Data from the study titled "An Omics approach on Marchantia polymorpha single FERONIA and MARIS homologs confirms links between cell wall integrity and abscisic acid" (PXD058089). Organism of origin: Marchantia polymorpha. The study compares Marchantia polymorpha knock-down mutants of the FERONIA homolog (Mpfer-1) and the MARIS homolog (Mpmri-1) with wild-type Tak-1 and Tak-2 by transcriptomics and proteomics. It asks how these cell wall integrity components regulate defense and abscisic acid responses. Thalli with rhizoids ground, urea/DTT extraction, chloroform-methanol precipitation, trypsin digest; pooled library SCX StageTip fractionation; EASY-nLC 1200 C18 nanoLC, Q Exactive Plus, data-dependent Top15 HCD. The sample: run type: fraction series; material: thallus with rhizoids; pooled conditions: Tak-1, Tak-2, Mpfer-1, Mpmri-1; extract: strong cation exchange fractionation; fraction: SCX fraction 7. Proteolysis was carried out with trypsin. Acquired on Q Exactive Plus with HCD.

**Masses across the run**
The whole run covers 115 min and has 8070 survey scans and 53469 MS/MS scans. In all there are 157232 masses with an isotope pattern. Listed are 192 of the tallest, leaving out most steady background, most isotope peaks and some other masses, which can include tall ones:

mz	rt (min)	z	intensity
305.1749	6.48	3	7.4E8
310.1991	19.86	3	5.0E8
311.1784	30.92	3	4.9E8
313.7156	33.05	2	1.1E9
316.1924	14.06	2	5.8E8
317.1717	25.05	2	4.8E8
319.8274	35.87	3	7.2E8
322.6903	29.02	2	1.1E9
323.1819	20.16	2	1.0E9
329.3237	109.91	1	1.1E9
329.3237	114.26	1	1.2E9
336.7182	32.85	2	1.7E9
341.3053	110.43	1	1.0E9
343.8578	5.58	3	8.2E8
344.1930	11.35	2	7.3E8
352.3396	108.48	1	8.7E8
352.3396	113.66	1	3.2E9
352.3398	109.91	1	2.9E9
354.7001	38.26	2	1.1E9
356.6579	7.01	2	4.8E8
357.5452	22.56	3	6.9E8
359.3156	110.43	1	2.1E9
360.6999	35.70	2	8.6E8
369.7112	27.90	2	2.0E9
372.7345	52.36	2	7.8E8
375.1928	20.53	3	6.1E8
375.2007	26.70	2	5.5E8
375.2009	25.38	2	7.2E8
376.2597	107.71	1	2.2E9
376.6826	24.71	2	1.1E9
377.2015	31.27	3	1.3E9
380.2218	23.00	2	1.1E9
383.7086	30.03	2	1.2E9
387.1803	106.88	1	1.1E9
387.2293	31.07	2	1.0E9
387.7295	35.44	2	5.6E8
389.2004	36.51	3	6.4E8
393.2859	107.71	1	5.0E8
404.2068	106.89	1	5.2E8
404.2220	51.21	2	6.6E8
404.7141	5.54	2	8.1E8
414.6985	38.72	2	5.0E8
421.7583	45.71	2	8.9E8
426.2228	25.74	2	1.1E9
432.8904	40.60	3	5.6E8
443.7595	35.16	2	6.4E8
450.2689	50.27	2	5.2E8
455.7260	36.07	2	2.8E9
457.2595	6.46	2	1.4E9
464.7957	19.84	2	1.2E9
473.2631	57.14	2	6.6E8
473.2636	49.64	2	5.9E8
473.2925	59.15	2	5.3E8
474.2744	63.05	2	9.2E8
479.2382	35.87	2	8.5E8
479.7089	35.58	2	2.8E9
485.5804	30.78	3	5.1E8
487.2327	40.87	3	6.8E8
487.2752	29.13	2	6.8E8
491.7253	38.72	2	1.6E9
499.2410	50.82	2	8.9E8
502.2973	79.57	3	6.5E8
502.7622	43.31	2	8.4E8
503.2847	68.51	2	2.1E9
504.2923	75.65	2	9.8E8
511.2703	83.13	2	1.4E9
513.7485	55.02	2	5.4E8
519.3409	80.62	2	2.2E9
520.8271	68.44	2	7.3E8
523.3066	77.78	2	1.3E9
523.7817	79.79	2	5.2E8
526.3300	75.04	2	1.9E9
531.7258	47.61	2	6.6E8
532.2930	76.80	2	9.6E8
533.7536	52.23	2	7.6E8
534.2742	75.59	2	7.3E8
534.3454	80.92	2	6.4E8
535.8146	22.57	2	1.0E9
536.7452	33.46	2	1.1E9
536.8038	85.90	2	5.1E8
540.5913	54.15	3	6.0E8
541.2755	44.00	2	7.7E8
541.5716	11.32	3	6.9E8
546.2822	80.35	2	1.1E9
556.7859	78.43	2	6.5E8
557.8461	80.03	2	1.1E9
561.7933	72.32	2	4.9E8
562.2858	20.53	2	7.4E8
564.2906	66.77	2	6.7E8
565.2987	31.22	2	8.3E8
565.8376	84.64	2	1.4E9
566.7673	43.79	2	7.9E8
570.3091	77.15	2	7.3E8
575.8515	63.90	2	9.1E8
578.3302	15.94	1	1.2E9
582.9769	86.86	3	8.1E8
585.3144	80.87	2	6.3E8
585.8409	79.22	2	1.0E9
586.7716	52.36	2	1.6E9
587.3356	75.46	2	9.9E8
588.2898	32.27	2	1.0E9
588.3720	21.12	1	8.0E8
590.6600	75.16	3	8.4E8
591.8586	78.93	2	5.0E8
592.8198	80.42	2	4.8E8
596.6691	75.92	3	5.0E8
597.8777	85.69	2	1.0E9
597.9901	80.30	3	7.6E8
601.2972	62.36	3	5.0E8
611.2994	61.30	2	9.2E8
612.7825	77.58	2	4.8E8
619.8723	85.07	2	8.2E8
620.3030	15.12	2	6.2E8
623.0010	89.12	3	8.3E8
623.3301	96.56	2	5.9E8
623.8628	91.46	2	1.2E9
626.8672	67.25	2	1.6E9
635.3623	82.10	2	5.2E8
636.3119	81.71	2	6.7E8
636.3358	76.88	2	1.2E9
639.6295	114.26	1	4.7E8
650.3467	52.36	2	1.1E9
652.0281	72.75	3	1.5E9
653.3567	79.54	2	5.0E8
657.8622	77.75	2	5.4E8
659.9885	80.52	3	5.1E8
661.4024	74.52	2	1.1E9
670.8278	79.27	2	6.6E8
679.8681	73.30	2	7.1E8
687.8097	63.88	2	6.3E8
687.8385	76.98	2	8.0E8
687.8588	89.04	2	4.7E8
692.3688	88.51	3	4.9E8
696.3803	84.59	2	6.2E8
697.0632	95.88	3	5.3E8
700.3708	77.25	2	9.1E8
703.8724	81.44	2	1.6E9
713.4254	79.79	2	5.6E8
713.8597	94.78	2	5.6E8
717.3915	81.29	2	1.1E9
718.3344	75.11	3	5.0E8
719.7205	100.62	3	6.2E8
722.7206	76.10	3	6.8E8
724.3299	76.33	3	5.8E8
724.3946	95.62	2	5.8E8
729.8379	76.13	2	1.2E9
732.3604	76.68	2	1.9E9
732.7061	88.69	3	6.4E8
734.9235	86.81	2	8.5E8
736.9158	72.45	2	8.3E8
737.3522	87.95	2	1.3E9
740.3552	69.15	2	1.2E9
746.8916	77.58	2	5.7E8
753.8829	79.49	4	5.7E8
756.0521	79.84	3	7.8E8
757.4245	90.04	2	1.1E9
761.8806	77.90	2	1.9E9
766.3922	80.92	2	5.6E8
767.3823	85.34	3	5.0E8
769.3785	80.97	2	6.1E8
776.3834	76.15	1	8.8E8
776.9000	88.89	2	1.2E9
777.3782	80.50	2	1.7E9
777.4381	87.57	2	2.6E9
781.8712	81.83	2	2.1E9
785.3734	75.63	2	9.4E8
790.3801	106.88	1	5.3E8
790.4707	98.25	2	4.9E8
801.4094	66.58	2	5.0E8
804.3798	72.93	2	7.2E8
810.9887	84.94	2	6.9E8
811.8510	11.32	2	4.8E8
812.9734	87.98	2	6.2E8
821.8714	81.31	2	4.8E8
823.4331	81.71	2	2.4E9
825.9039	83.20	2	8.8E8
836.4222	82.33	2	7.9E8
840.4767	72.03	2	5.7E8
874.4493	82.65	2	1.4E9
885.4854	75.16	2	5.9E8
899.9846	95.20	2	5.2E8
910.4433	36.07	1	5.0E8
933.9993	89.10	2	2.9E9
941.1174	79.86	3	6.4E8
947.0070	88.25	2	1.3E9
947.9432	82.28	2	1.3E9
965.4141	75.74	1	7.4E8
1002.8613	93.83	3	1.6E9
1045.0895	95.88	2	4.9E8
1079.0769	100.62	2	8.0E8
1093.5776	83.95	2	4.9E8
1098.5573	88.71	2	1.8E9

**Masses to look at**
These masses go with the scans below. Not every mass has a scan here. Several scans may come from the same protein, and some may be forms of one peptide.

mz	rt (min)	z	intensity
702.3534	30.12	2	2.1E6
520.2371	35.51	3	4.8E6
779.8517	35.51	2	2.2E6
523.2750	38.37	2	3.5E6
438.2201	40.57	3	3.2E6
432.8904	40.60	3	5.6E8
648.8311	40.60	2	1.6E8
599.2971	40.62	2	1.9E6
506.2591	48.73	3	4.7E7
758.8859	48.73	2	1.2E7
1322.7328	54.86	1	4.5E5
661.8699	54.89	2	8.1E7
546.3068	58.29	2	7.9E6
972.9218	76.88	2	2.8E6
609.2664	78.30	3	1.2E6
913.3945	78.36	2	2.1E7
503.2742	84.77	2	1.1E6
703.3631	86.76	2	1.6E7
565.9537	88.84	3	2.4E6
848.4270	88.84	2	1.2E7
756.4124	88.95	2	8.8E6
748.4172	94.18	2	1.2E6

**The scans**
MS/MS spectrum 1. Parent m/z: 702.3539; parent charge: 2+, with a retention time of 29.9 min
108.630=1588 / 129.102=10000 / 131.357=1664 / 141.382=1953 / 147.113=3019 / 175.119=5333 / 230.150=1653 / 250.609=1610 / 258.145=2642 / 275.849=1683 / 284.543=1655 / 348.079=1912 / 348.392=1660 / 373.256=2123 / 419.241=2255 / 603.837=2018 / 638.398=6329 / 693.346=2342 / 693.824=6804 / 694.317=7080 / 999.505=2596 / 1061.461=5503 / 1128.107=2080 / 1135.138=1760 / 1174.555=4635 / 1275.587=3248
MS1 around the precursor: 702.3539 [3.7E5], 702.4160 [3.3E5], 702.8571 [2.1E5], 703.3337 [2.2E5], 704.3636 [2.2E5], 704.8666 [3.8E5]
Best candidate: KTIGNEIQDEEK (90%)
Protein: Mitochondrial import receptor subunit TOM5 homolog (Mp_4g12900, A0AAF6B9C0)
Fragment assignments: 129.102 (y1-H2O); 147.113 (y1); 230.150 (b2); 258.145 (y2-H2O); 693.346 (parent-H2O^2); 999.505 (b9); 1061.461 (y9); 1174.555 (y10); 1275.587 (y11)

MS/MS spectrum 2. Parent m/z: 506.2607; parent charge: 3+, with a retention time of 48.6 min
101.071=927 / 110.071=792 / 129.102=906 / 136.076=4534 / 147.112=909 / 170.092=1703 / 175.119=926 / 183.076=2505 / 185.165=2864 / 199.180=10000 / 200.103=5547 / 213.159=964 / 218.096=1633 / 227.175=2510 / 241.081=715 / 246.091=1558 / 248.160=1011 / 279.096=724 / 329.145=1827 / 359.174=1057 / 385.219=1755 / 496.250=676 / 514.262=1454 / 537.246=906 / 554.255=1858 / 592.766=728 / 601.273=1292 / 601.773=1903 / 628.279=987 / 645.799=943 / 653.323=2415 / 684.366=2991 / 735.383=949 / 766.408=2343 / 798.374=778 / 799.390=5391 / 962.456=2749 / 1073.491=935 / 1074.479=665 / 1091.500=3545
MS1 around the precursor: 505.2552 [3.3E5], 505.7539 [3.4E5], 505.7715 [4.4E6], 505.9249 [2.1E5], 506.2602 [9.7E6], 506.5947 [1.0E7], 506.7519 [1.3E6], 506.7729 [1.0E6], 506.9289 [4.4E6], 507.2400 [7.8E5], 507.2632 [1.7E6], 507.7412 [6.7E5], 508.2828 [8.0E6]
Best candidate: IIAQEYDGLEHTK (99%)
Protein: O-methyltransferase domain-containing protein (Mp_5g06850, A0AAF6BFQ5)
Fragment assignments: 101.071 (immonium Q); 110.071 (immonium H); 129.102 (y1-H2O); 136.076 (immonium Y); 147.112 (y1); 199.180 (a2); 200.103 (int(AQ)); 227.175 (b2); 248.160 (y2); 279.096 (int(YD)); 329.145 (int(AQE)); 385.219 (y3); 496.250 (y4-H2O); 514.262 (y4); 537.246 (y9-H2O^2); 601.273 (y10-H2O^2); 601.773 (y10-NH3^2); 645.799 (y11^2); 684.366 (y6); 799.390 (y7); 962.456 (y8); 1073.491 (y9-H2O); 1074.479 (y9-NH3); 1091.500 (y9)

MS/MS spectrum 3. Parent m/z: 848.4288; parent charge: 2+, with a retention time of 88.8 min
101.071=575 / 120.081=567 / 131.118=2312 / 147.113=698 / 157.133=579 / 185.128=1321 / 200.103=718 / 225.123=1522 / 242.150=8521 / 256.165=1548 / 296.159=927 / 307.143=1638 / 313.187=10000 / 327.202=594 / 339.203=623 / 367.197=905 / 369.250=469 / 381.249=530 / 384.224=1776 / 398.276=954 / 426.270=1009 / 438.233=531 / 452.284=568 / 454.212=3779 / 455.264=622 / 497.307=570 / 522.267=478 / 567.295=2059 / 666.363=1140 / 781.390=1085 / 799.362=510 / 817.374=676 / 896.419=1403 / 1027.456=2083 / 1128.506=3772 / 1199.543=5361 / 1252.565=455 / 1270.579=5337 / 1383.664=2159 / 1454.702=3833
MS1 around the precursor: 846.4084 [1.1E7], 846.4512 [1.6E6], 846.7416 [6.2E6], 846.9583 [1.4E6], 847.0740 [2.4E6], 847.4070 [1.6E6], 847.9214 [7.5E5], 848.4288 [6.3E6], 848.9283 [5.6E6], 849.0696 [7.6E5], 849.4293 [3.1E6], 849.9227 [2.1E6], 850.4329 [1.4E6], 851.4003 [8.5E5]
Best candidate: LQALAATMDDVIFC[+57.0215]K (99%)
Protein: Thioredoxin domain-containing protein (AXG93_723s1100, A0A176VBH9)
Fragment assignments: 101.071 (immonium Q); 120.081 (immonium F); 147.113 (y1); 157.133 (int(AL-CO)); 185.128 (int(AL)); 200.103 (int(QA)); 225.123 (b2-NH3); 242.150 (b2); 256.165 (int(ALA)); 296.159 (b3-NH3); 307.143 (y2); 313.187 (b3); 327.202 (int(ALAA)); 384.224 (int(QALA)); 398.276 (a4); 426.270 (b4); 454.212 (y3); 497.307 (b5); 567.295 (y4); 666.363 (y5); 781.390 (y6); 896.419 (y7); 1027.456 (y8); 1128.506 (y9); 1199.543 (y10); 1252.565 (y11-H2O); 1270.579 (y11); 1383.664 (y12); 1454.702 (y13)

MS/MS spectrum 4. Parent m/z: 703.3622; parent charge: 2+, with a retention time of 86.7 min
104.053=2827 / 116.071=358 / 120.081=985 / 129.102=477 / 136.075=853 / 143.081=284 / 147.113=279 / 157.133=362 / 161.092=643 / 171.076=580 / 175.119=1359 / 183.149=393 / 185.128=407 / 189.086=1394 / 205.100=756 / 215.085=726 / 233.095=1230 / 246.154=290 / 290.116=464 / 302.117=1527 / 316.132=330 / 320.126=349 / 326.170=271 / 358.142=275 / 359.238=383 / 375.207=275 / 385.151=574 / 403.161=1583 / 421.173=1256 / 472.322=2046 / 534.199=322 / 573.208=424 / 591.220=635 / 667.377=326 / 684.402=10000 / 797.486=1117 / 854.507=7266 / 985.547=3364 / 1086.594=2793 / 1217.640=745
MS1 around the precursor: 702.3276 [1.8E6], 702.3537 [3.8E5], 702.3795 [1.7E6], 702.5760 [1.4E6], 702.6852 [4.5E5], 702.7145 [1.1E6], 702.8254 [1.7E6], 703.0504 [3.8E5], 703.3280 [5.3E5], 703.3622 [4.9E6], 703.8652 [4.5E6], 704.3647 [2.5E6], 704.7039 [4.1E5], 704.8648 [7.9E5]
Best candidate: STMTMGIPDILAR (99%)
Protein: O-methyltransferase domain-containing protein (Mp_5g06850, A0AAF6BFQ5)
Fragment assignments: 104.053 (immonium M); 157.133 (int(LA-CO)); 161.092 (a2); 171.076 (b2-H2O); 175.119 (y1); 185.128 (int(LA)); 189.086 (b2); 205.100 (int(TM-CO)); 215.085 (int(TM-H2O)); 233.095 (int(TM)); 246.154 (y2); 290.116 (int(TMG)); 302.117 (b3-H2O); 320.126 (b3); 326.170 (int(IPD)); 359.238 (y3); 403.161 (b4-H2O); 421.173 (b4); 472.322 (y4); 534.199 (b5-H2O); 591.220 (b6-H2O); 667.377 (y6-NH3); 684.402 (y6); 797.486 (y7); 854.507 (y8); 985.547 (y9); 1086.594 (y10); 1217.640 (y11)

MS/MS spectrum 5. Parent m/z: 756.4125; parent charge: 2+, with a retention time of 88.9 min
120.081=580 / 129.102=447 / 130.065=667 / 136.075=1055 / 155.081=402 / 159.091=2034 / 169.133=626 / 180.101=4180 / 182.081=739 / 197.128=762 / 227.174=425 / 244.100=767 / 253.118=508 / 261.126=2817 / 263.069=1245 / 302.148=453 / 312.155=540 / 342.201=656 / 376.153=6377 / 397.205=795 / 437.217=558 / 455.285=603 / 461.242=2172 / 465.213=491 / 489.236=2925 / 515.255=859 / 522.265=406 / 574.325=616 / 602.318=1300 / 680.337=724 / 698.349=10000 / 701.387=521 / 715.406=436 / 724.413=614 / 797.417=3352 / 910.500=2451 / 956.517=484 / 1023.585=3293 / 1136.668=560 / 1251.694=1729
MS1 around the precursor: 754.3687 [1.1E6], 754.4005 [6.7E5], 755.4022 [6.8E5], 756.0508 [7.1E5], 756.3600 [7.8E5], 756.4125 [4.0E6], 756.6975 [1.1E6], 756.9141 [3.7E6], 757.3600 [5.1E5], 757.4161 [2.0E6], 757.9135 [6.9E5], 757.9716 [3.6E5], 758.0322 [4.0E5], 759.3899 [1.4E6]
Best candidate: IM[+15.9949]DILIVPGFYSK (99%)
Protein: O-methyltransferase domain-containing protein (Mp_5g06850, A0AAF6BFQ5)
Fragment assignments: 120.081 (immonium F); 129.102 (y1-H2O); 136.075 (immonium Y); 155.081 (int(PG)); 197.128 (b2-CH4SO); 227.174 (int(IL)); 261.126 (b2); 263.069 (int(M[+15.9949]D)); 302.148 (int(PGF)); 312.155 (b3-CH4SO); 342.201 (int(DIL)); 376.153 (b3); 397.205 (y3); 455.285 (int(DILI)); 461.242 (a4); 465.213 (int(PGFY)); 489.236 (b4); 574.325 (a5); 602.318 (b5); 680.337 (y6-H2O); 698.349 (y6); 715.406 (b6); 724.413 (parent-CH4SO^2); 797.417 (y7); 910.500 (y8); 1023.585 (y9); 1136.668 (y10); 1251.694 (y11)

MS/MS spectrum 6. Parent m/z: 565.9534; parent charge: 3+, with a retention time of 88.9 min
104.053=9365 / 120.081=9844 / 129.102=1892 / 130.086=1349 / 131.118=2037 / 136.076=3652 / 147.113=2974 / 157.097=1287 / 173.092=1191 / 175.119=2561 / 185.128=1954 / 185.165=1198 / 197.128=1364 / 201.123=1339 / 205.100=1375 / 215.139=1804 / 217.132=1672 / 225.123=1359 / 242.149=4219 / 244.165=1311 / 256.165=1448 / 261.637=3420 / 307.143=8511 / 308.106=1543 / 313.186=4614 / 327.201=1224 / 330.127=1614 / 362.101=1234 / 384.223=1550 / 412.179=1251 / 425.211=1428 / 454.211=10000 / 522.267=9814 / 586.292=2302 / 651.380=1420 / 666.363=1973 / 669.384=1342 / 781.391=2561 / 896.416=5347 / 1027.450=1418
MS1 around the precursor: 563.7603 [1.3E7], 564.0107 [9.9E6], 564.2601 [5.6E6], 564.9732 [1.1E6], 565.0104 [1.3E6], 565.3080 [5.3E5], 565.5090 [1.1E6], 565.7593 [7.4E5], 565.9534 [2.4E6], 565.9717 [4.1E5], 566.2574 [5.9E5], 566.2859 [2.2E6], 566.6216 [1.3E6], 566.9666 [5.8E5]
Same neutral mass as scan 3, at another charge and at about the same time. Recurring here: scan 3's b3, y1, y2, y3, y5, y6, y7 and y8.
Best candidate: LQALAATMDDVIFC[+57.0215]K (99%)
Protein: Thioredoxin domain-containing protein (AXG93_723s1100, A0A176VBH9)
Fragment assignments: 104.053 (immonium M); 120.081 (immonium F); 129.102 (y1-H2O); 130.086 (y1-NH3); 147.113 (y1); 173.092 (int(AT)); 185.128 (int(AL)); 225.123 (b2-NH3); 242.149 (b2); 256.165 (int(ALA)); 307.143 (y2); 308.106 (int(FC[+57.0215])); 313.186 (b3); 327.201 (int(ALAA)); 330.127 (int(DDV)); 362.101 (int(MDD)); 384.223 (int(QALA)); 454.211 (y3); 651.380 (b7-H2O); 666.363 (y5); 781.391 (y6); 896.416 (y7); 1027.450 (y8)

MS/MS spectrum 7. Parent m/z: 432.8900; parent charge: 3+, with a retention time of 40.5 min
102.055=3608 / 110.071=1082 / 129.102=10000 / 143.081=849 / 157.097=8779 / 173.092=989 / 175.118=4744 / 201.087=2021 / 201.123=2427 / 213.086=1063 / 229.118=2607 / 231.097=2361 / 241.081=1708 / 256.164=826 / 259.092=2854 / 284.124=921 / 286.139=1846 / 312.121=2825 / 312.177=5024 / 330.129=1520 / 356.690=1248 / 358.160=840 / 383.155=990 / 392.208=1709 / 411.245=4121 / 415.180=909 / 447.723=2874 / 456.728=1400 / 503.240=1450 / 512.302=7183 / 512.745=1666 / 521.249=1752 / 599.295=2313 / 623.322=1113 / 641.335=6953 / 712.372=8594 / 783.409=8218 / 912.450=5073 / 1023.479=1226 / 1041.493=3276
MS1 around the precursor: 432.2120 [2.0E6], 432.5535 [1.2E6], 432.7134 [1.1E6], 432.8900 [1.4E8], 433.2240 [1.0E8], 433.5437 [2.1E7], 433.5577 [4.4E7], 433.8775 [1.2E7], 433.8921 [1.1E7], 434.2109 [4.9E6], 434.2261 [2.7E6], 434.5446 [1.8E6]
Best candidate: VGVEEAAETVHR (99%)
Protein: Small ribosomal subunit protein uS10 domain-containing protein (AXG93_601s1130, A0A176WMR4)
Fragment assignments: 102.055 (immonium E); 110.071 (immonium H); 129.102 (a2); 143.081 (int(AA)); 157.097 (b2); 173.092 (int(EA-CO)); 175.118 (y1); 201.087 (int(EA)); 201.123 (int(TV)); 213.086 (int(ET-H2O)); 229.118 (int(VE)); 231.097 (int(ET)); 241.081 (int(EE-H2O)); 256.164 (b3); 259.092 (int(EE)); 286.139 (int(GVE)); 312.121 (int(EEA-H2O)); 312.177 (y2); 330.129 (int(EEA)); 356.690 (y6^2); 358.160 (int(VEE)); 392.208 (y7^2); 411.245 (y3); 415.180 (int(GVEE)); 447.723 (y8-H2O^2); 456.728 (y8^2); 521.249 (y9^2); 599.295 (y11^2); 623.322 (y5-H2O); 641.335 (y5); 712.372 (y6); 783.409 (y7); 912.450 (y8); 1023.479 (y9-H2O); 1041.493 (y9)

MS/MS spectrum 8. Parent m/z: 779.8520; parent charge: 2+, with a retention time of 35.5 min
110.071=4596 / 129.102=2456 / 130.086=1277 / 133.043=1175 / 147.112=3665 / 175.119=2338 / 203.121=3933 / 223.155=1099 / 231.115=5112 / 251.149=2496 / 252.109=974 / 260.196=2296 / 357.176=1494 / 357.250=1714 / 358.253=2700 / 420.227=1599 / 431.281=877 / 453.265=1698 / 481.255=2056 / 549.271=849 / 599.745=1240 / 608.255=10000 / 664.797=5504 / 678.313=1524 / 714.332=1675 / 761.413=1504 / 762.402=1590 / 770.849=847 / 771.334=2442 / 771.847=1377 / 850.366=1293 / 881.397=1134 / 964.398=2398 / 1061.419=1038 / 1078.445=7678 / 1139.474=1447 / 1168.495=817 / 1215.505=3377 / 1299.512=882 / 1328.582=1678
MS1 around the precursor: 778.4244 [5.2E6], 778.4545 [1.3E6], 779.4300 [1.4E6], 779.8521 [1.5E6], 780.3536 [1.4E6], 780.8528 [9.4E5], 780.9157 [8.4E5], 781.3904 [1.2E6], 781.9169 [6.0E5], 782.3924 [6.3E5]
Best candidate: MVLHNNGDEEC[+57.0215]LK (99%)
Protein: O-methyltransferase domain-containing protein (Mp_5g06850, A0AAF6BFQ5)
Fragment assignments: 110.071 (immonium H); 129.102 (y1-H2O); 130.086 (y1-NH3); 133.043 (immonium C(cam)); 147.112 (y1); 203.121 (a2); 223.155 (int(LH-CO)); 231.115 (b2); 251.149 (int(LH)); 252.109 (int(HN)); 260.196 (y2); 420.227 (y3); 453.265 (a4); 481.255 (b4); 549.271 (y4); 599.745 (y10-NH3^2); 608.255 (y10^2); 664.797 (y11^2); 678.313 (y5); 714.332 (y12^2); 770.849 (parent-H2O^2); 771.334 (parent-NH3^2); 850.366 (y7); 881.397 (b8); 964.398 (y8); 1061.419 (y9-NH3); 1078.445 (y9); 1139.474 (b10); 1215.505 (y10); 1299.512 (b11); 1328.582 (y11)

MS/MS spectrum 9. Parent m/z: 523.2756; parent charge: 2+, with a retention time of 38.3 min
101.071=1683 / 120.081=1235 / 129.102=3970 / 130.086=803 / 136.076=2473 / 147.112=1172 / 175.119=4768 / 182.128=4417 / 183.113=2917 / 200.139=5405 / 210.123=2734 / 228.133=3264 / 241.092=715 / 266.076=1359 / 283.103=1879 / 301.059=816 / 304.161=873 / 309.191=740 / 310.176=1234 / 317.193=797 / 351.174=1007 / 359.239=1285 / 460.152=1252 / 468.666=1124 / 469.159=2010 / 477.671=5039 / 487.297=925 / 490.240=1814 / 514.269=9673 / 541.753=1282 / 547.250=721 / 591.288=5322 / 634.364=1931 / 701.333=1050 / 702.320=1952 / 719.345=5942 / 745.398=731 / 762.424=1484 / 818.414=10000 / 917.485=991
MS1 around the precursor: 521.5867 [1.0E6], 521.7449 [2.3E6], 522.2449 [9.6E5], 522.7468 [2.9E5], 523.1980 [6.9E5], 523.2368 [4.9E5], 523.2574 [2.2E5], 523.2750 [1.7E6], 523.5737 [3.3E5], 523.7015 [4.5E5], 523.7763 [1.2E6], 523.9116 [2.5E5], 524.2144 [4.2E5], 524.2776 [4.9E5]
Best candidate: QVVQTWER (99%)
Protein: CID domain-containing protein (Mp_6g09520, A0AAF6BQ93)
Fragment assignments: 101.071 (a1); 175.119 (y1); 200.139 (a2); 210.123 (b2-H2O); 228.133 (b2); 304.161 (y2); 309.191 (b3-H2O); 310.176 (b3-NH3); 351.174 (y5-H2O^2); 490.240 (y3); 514.269 (parent-H2O^2); 591.288 (y4); 701.333 (y5-H2O); 702.320 (y5-NH3); 719.345 (y5); 818.414 (y6); 917.485 (y7)

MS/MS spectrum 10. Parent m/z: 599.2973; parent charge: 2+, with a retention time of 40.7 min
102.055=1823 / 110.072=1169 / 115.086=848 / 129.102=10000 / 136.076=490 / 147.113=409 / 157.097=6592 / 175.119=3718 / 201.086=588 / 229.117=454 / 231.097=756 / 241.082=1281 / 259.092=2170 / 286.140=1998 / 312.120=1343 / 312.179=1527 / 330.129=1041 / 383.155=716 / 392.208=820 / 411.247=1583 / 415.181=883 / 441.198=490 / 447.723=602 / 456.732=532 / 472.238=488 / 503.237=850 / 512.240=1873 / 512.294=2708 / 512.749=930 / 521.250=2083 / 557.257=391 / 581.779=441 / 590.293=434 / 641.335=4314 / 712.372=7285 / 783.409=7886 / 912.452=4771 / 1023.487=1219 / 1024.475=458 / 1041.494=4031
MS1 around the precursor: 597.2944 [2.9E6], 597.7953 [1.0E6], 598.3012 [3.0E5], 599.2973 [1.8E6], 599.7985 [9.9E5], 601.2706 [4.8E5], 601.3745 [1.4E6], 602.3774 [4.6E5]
Compared with scan 7, this peptide measures about 99.07 Da lighter. The two peak together, so the shorter may have broken off the longer in the ion source. Shared peaks include that scan's y5, y6, y7, y7^2, y8, y8^2, y9 and y9^2. Moved by the same mass: scan 7's b3 to 157.097 (b2 here).
Best candidate: GVEEAAETVHR (99%)
Protein: Small ribosomal subunit protein uS10 domain-containing protein (AXG93_601s1130, A0A176WMR4)
Fragment assignments: 102.055 (immonium E); 110.072 (immonium H); 129.102 (a2); 157.097 (b2); 175.119 (y1); 201.086 (int(EA)); 229.117 (int(VE)); 231.097 (int(ET)); 241.082 (int(EE-H2O)); 259.092 (int(EE)); 286.140 (b3); 312.120 (int(EEA-H2O)); 312.179 (y2); 330.129 (int(EEA)); 392.208 (y7^2); 411.247 (y3); 415.181 (b4); 447.723 (y8-H2O^2); 456.732 (y8^2); 503.237 (b10-H2O^2); 512.240 (b10^2); 512.294 (y4); 521.250 (y9^2); 557.257 (b6); 590.293 (parent-H2O^2); 641.335 (y5); 712.372 (y6); 783.409 (y7); 912.452 (y8); 1024.475 (y9-NH3); 1041.494 (y9)

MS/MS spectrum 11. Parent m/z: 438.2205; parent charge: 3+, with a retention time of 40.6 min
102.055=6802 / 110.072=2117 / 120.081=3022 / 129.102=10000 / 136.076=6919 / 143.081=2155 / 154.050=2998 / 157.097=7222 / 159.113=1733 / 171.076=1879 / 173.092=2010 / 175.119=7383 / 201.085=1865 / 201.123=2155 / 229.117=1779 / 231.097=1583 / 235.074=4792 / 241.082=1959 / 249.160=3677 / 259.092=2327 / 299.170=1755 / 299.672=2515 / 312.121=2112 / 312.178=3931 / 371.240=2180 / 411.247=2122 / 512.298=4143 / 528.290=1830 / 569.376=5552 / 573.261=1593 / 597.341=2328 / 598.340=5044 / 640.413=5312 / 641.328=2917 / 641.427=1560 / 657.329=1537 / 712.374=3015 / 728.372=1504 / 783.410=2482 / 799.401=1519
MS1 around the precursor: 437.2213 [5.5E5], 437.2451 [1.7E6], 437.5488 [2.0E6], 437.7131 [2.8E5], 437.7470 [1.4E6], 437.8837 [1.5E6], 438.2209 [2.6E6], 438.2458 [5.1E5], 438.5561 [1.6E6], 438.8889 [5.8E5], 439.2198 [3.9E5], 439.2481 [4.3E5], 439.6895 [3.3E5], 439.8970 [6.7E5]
Best candidate: not identified

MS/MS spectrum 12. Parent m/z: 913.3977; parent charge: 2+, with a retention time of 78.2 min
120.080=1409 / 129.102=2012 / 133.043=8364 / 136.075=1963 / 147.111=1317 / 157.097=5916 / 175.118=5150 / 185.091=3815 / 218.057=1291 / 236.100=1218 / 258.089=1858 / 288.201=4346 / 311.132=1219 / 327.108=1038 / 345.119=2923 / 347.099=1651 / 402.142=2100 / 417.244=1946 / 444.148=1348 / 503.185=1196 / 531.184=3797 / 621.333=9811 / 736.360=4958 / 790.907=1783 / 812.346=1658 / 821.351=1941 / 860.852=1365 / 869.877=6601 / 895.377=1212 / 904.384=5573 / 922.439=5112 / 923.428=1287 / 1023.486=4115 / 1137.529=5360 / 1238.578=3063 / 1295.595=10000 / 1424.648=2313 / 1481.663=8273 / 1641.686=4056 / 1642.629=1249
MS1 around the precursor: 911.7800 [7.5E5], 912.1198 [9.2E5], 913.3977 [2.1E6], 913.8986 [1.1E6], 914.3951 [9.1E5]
Best candidate: SPC[+57.0215]GEGTNTWDGFELR (99%)
Protein: Small ribosomal subunit protein uS10 domain-containing protein (AXG93_601s1130, A0A176WMR4)
Fragment assignments: 120.080 (immonium F); 133.043 (immonium C(cam)); 157.097 (a2); 175.118 (y1); 185.091 (b2); 218.057 (int(C[+57.0215]G)); 258.089 (int(PC[+57.0215])); 288.201 (y2); 327.108 (b3-H2O); 345.119 (b3); 347.099 (int(C[+57.0215]GE)); 402.142 (b4); 417.244 (y3); 531.184 (b5); 621.333 (y5); 736.360 (y6); 812.346 (y14-H2O^2); 821.351 (y14^2); 869.877 (y15^2); 904.384 (parent-H2O^2); 922.439 (y7); 1023.486 (y8); 1137.529 (y9); 1238.578 (y10); 1295.595 (y11); 1424.648 (y12); 1481.663 (y13); 1641.686 (y14)

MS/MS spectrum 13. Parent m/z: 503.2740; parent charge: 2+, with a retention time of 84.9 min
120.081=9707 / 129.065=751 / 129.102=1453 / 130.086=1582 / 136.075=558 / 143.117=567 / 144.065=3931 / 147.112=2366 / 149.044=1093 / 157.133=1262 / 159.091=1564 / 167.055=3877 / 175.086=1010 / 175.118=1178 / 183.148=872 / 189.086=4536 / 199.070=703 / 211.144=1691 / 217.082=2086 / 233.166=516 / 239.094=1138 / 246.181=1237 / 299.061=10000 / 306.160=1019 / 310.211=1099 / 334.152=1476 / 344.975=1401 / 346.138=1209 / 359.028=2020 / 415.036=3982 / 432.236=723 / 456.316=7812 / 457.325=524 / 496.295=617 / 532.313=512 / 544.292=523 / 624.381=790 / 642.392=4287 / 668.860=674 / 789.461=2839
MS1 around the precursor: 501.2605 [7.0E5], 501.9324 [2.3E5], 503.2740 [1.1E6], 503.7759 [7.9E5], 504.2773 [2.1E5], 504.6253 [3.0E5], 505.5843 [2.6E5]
Best candidate: DTFWPLVK (99%)
Protein: Thioredoxin domain-containing protein (AXG93_723s1100, A0A176VBH9)
Fragment assignments: 120.081 (immonium F); 129.102 (y1-H2O); 130.086 (y1-NH3); 147.112 (y1); 159.091 (immonium W); 183.148 (int(PL-CO)); 189.086 (a2); 199.070 (b2-H2O); 211.144 (int(PL)); 217.082 (b2); 246.181 (y2); 306.160 (int(FW-CO)); 310.211 (int(PLV)); 334.152 (int(FW)); 346.138 (b3-H2O); 456.316 (y4); 544.292 (int(FWPL)); 642.392 (y5); 789.461 (y6)

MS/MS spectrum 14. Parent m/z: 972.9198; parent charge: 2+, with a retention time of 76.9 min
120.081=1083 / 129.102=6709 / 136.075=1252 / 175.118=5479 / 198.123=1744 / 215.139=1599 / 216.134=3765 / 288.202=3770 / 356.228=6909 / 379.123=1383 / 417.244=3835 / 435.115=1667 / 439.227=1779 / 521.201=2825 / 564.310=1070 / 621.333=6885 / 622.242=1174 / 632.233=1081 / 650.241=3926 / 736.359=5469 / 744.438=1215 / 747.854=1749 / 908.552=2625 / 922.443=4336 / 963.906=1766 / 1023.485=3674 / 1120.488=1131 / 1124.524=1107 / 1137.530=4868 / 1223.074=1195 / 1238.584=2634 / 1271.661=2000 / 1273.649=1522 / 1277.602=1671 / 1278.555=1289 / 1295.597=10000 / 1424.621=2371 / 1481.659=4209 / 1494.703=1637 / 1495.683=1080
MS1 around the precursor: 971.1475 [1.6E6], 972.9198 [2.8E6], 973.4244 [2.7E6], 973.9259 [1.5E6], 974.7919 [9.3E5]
Relative to scan 12, this peptide measures about 119.04 Da heavier. Shared peaks include that scan's y5, y6, y7, y8, y9, y10, y11 and y13. Shifted by that mass: that scan's b5 to 650.241 (b6 here).
Best candidate: KSPC[+47.9847]GEGTNTWDGFELR (90%)
Protein: Small ribosomal subunit protein uS10 domain-containing protein (AXG93_601s1130, A0A176WMR4)
Fragment assignments: 120.081 (immonium F); 175.118 (y1); 198.123 (b2-H2O); 216.134 (b2); 288.202 (y2); 417.244 (y3); 435.115 (int(PC[+47.9847]GE)); 521.201 (b5); 564.310 (y4); 621.333 (y5); 632.233 (b6-H2O); 650.241 (b6); 736.359 (y6); 922.443 (y7); 963.906 (parent-H2O^2); 1023.485 (y8); 1137.530 (y9); 1238.584 (y10); 1295.597 (y11); 1481.659 (y13)

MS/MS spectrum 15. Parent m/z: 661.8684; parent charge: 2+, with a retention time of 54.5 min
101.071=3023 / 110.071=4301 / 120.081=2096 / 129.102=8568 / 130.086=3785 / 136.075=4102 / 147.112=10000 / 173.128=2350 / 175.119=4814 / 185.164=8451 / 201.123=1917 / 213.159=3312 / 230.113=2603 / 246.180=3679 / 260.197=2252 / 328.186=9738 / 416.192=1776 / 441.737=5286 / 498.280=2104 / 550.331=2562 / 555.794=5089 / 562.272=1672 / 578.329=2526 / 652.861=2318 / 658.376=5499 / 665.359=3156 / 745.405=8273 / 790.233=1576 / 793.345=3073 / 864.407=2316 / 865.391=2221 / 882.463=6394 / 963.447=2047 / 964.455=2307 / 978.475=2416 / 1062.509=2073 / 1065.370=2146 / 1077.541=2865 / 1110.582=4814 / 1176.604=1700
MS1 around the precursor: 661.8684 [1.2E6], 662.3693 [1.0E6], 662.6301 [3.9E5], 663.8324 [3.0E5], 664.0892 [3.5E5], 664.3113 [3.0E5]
Best candidate: VIDLHSPSEVVK (99%)
Protein: Small ribosomal subunit protein uS10 domain-containing protein (AXG93_601s1130, A0A176WMR4)
Fragment assignments: 110.071 (immonium H); 129.102 (y1-H2O); 130.086 (y1-NH3); 147.112 (y1); 185.164 (a2); 213.159 (b2); 246.180 (y2); 328.186 (b3); 441.737 (y8^2); 498.280 (y9^2); 550.331 (a5); 555.794 (y10^2); 578.329 (b5); 652.861 (parent-H2O^2); 658.376 (y6); 665.359 (b6); 745.405 (y7); 882.463 (y8); 978.475 (b9); 1077.541 (b10); 1110.582 (y10)

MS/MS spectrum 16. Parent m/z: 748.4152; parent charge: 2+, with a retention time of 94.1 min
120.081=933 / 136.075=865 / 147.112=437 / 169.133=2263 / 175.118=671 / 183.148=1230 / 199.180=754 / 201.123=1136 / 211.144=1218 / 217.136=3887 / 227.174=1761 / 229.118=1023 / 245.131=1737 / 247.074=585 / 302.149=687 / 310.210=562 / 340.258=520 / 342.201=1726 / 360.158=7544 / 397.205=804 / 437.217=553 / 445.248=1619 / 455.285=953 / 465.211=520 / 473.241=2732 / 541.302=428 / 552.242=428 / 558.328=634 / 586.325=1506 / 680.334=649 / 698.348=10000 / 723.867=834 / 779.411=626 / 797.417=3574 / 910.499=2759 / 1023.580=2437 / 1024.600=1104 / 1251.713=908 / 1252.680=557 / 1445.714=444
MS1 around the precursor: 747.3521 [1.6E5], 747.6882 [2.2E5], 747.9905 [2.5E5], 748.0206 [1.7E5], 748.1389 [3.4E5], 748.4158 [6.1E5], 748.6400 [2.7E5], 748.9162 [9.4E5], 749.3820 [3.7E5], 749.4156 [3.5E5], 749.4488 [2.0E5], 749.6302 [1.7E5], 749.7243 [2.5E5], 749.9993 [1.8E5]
Against scan 5, this peptide measures about 15.99 Da lighter. Shared peaks include that scan's y3, y6, y7, y8 and y9. Moved by the same mass: that scan's b2 to 245.131, b3 to 360.158, b4 to 473.241, b5 to 586.325.
Best candidate: IMDILIVPGFYSK (99%)
Protein: O-methyltransferase domain-containing protein (Mp_5g06850, A0AAF6BFQ5)
Fragment assignments: 120.081 (immonium F); 136.075 (immonium Y); 147.112 (y1); 199.180 (int(IL-CO)); 201.123 (int(DI-CO)); 217.136 (a2); 227.174 (int(IL)); 229.118 (int(DI)); 245.131 (b2); 247.074 (int(MD)); 302.149 (int(PGF)); 310.210 (int(IVP)); 340.258 (int(ILI)); 342.201 (int(DIL)); 360.158 (b3); 397.205 (y3); 445.248 (a4); 455.285 (int(DILI)); 465.211 (int(PGFY)); 473.241 (b4); 552.242 (int(PGFYS)); 558.328 (a5); 586.325 (b5); 680.334 (y6-H2O); 698.348 (y6); 779.411 (y7-H2O); 797.417 (y7); 910.499 (y8); 1023.580 (y9)

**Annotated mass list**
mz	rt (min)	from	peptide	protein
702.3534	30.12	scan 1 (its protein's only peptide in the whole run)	KTIGNEIQDEEK	Mitochondrial import receptor subunit TOM5 homolog (A0AAF6B9C0) (rests on one peptide)
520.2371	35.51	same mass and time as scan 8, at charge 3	MVLHNNGDEEC[+57.0215]LK	O-methyltransferase domain-containing protein (A0AAF6BFQ5)
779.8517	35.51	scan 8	MVLHNNGDEEC[+57.0215]LK	O-methyltransferase domain-containing protein (A0AAF6BFQ5)
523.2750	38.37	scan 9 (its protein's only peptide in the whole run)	QVVQTWER	CID domain-containing protein (A0AAF6BQ93) (rests on one peptide)
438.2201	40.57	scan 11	unlabelled	-
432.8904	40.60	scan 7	VGVEEAAETVHR	Small ribosomal subunit protein uS10 domain-containing protein (A0A176WMR4)
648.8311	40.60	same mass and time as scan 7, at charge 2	VGVEEAAETVHR	Small ribosomal subunit protein uS10 domain-containing protein (A0A176WMR4)
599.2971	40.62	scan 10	GVEEAAETVHR	Small ribosomal subunit protein uS10 domain-containing protein (A0A176WMR4)
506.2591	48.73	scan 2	IIAQEYDGLEHTK	O-methyltransferase domain-containing protein (A0AAF6BFQ5)
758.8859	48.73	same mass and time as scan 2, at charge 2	IIAQEYDGLEHTK	O-methyltransferase domain-containing protein (A0AAF6BFQ5)
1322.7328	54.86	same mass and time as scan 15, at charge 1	VIDLHSPSEVVK	Small ribosomal subunit protein uS10 domain-containing protein (A0A176WMR4)
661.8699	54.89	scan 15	VIDLHSPSEVVK	Small ribosomal subunit protein uS10 domain-containing protein (A0A176WMR4)
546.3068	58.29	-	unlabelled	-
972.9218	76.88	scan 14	KSPC[+47.9847]GEGTNTWDGFELR	Small ribosomal subunit protein uS10 domain-containing protein (A0A176WMR4)
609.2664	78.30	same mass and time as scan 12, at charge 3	SPC[+57.0215]GEGTNTWDGFELR	Small ribosomal subunit protein uS10 domain-containing protein (A0A176WMR4)
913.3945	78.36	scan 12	SPC[+57.0215]GEGTNTWDGFELR	Small ribosomal subunit protein uS10 domain-containing protein (A0A176WMR4)
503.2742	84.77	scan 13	DTFWPLVK	Thioredoxin domain-containing protein (A0A176VBH9)
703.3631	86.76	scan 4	STMTMGIPDILAR	O-methyltransferase domain-containing protein (A0AAF6BFQ5)
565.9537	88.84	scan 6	LQALAATMDDVIFC[+57.0215]K	Thioredoxin domain-containing protein (A0A176VBH9)
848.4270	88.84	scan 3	LQALAATMDDVIFC[+57.0215]K	Thioredoxin domain-containing protein (A0A176VBH9)
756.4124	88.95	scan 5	IM[+15.9949]DILIVPGFYSK	O-methyltransferase domain-containing protein (A0AAF6BFQ5)
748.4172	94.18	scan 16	IMDILIVPGFYSK	O-methyltransferase domain-containing protein (A0AAF6BFQ5)

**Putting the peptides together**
- Scans 2, 4, 5, 8 and 16: 4 peptides of O-methyltransferase domain-containing protein (Mp_5g06850, A0AAF6BFQ5). These scans cover residues 36-48, 77-89, 188-200 and 264-276 of its 362 residues.
- Scans 3, 6 and 13: 2 peptides of Thioredoxin domain-containing protein (AXG93_723s1100, A0A176VBH9). These scans cover residues 105-112 and 138-152 of its 235 residues.
- Scans 7, 10, 12, 14 and 15: 5 peptides of Small ribosomal subunit protein uS10 domain-containing protein (AXG93_601s1130, A0A176WMR4). These scans cover residues 12-23, 71-87 and 92-103 of its 254 residues.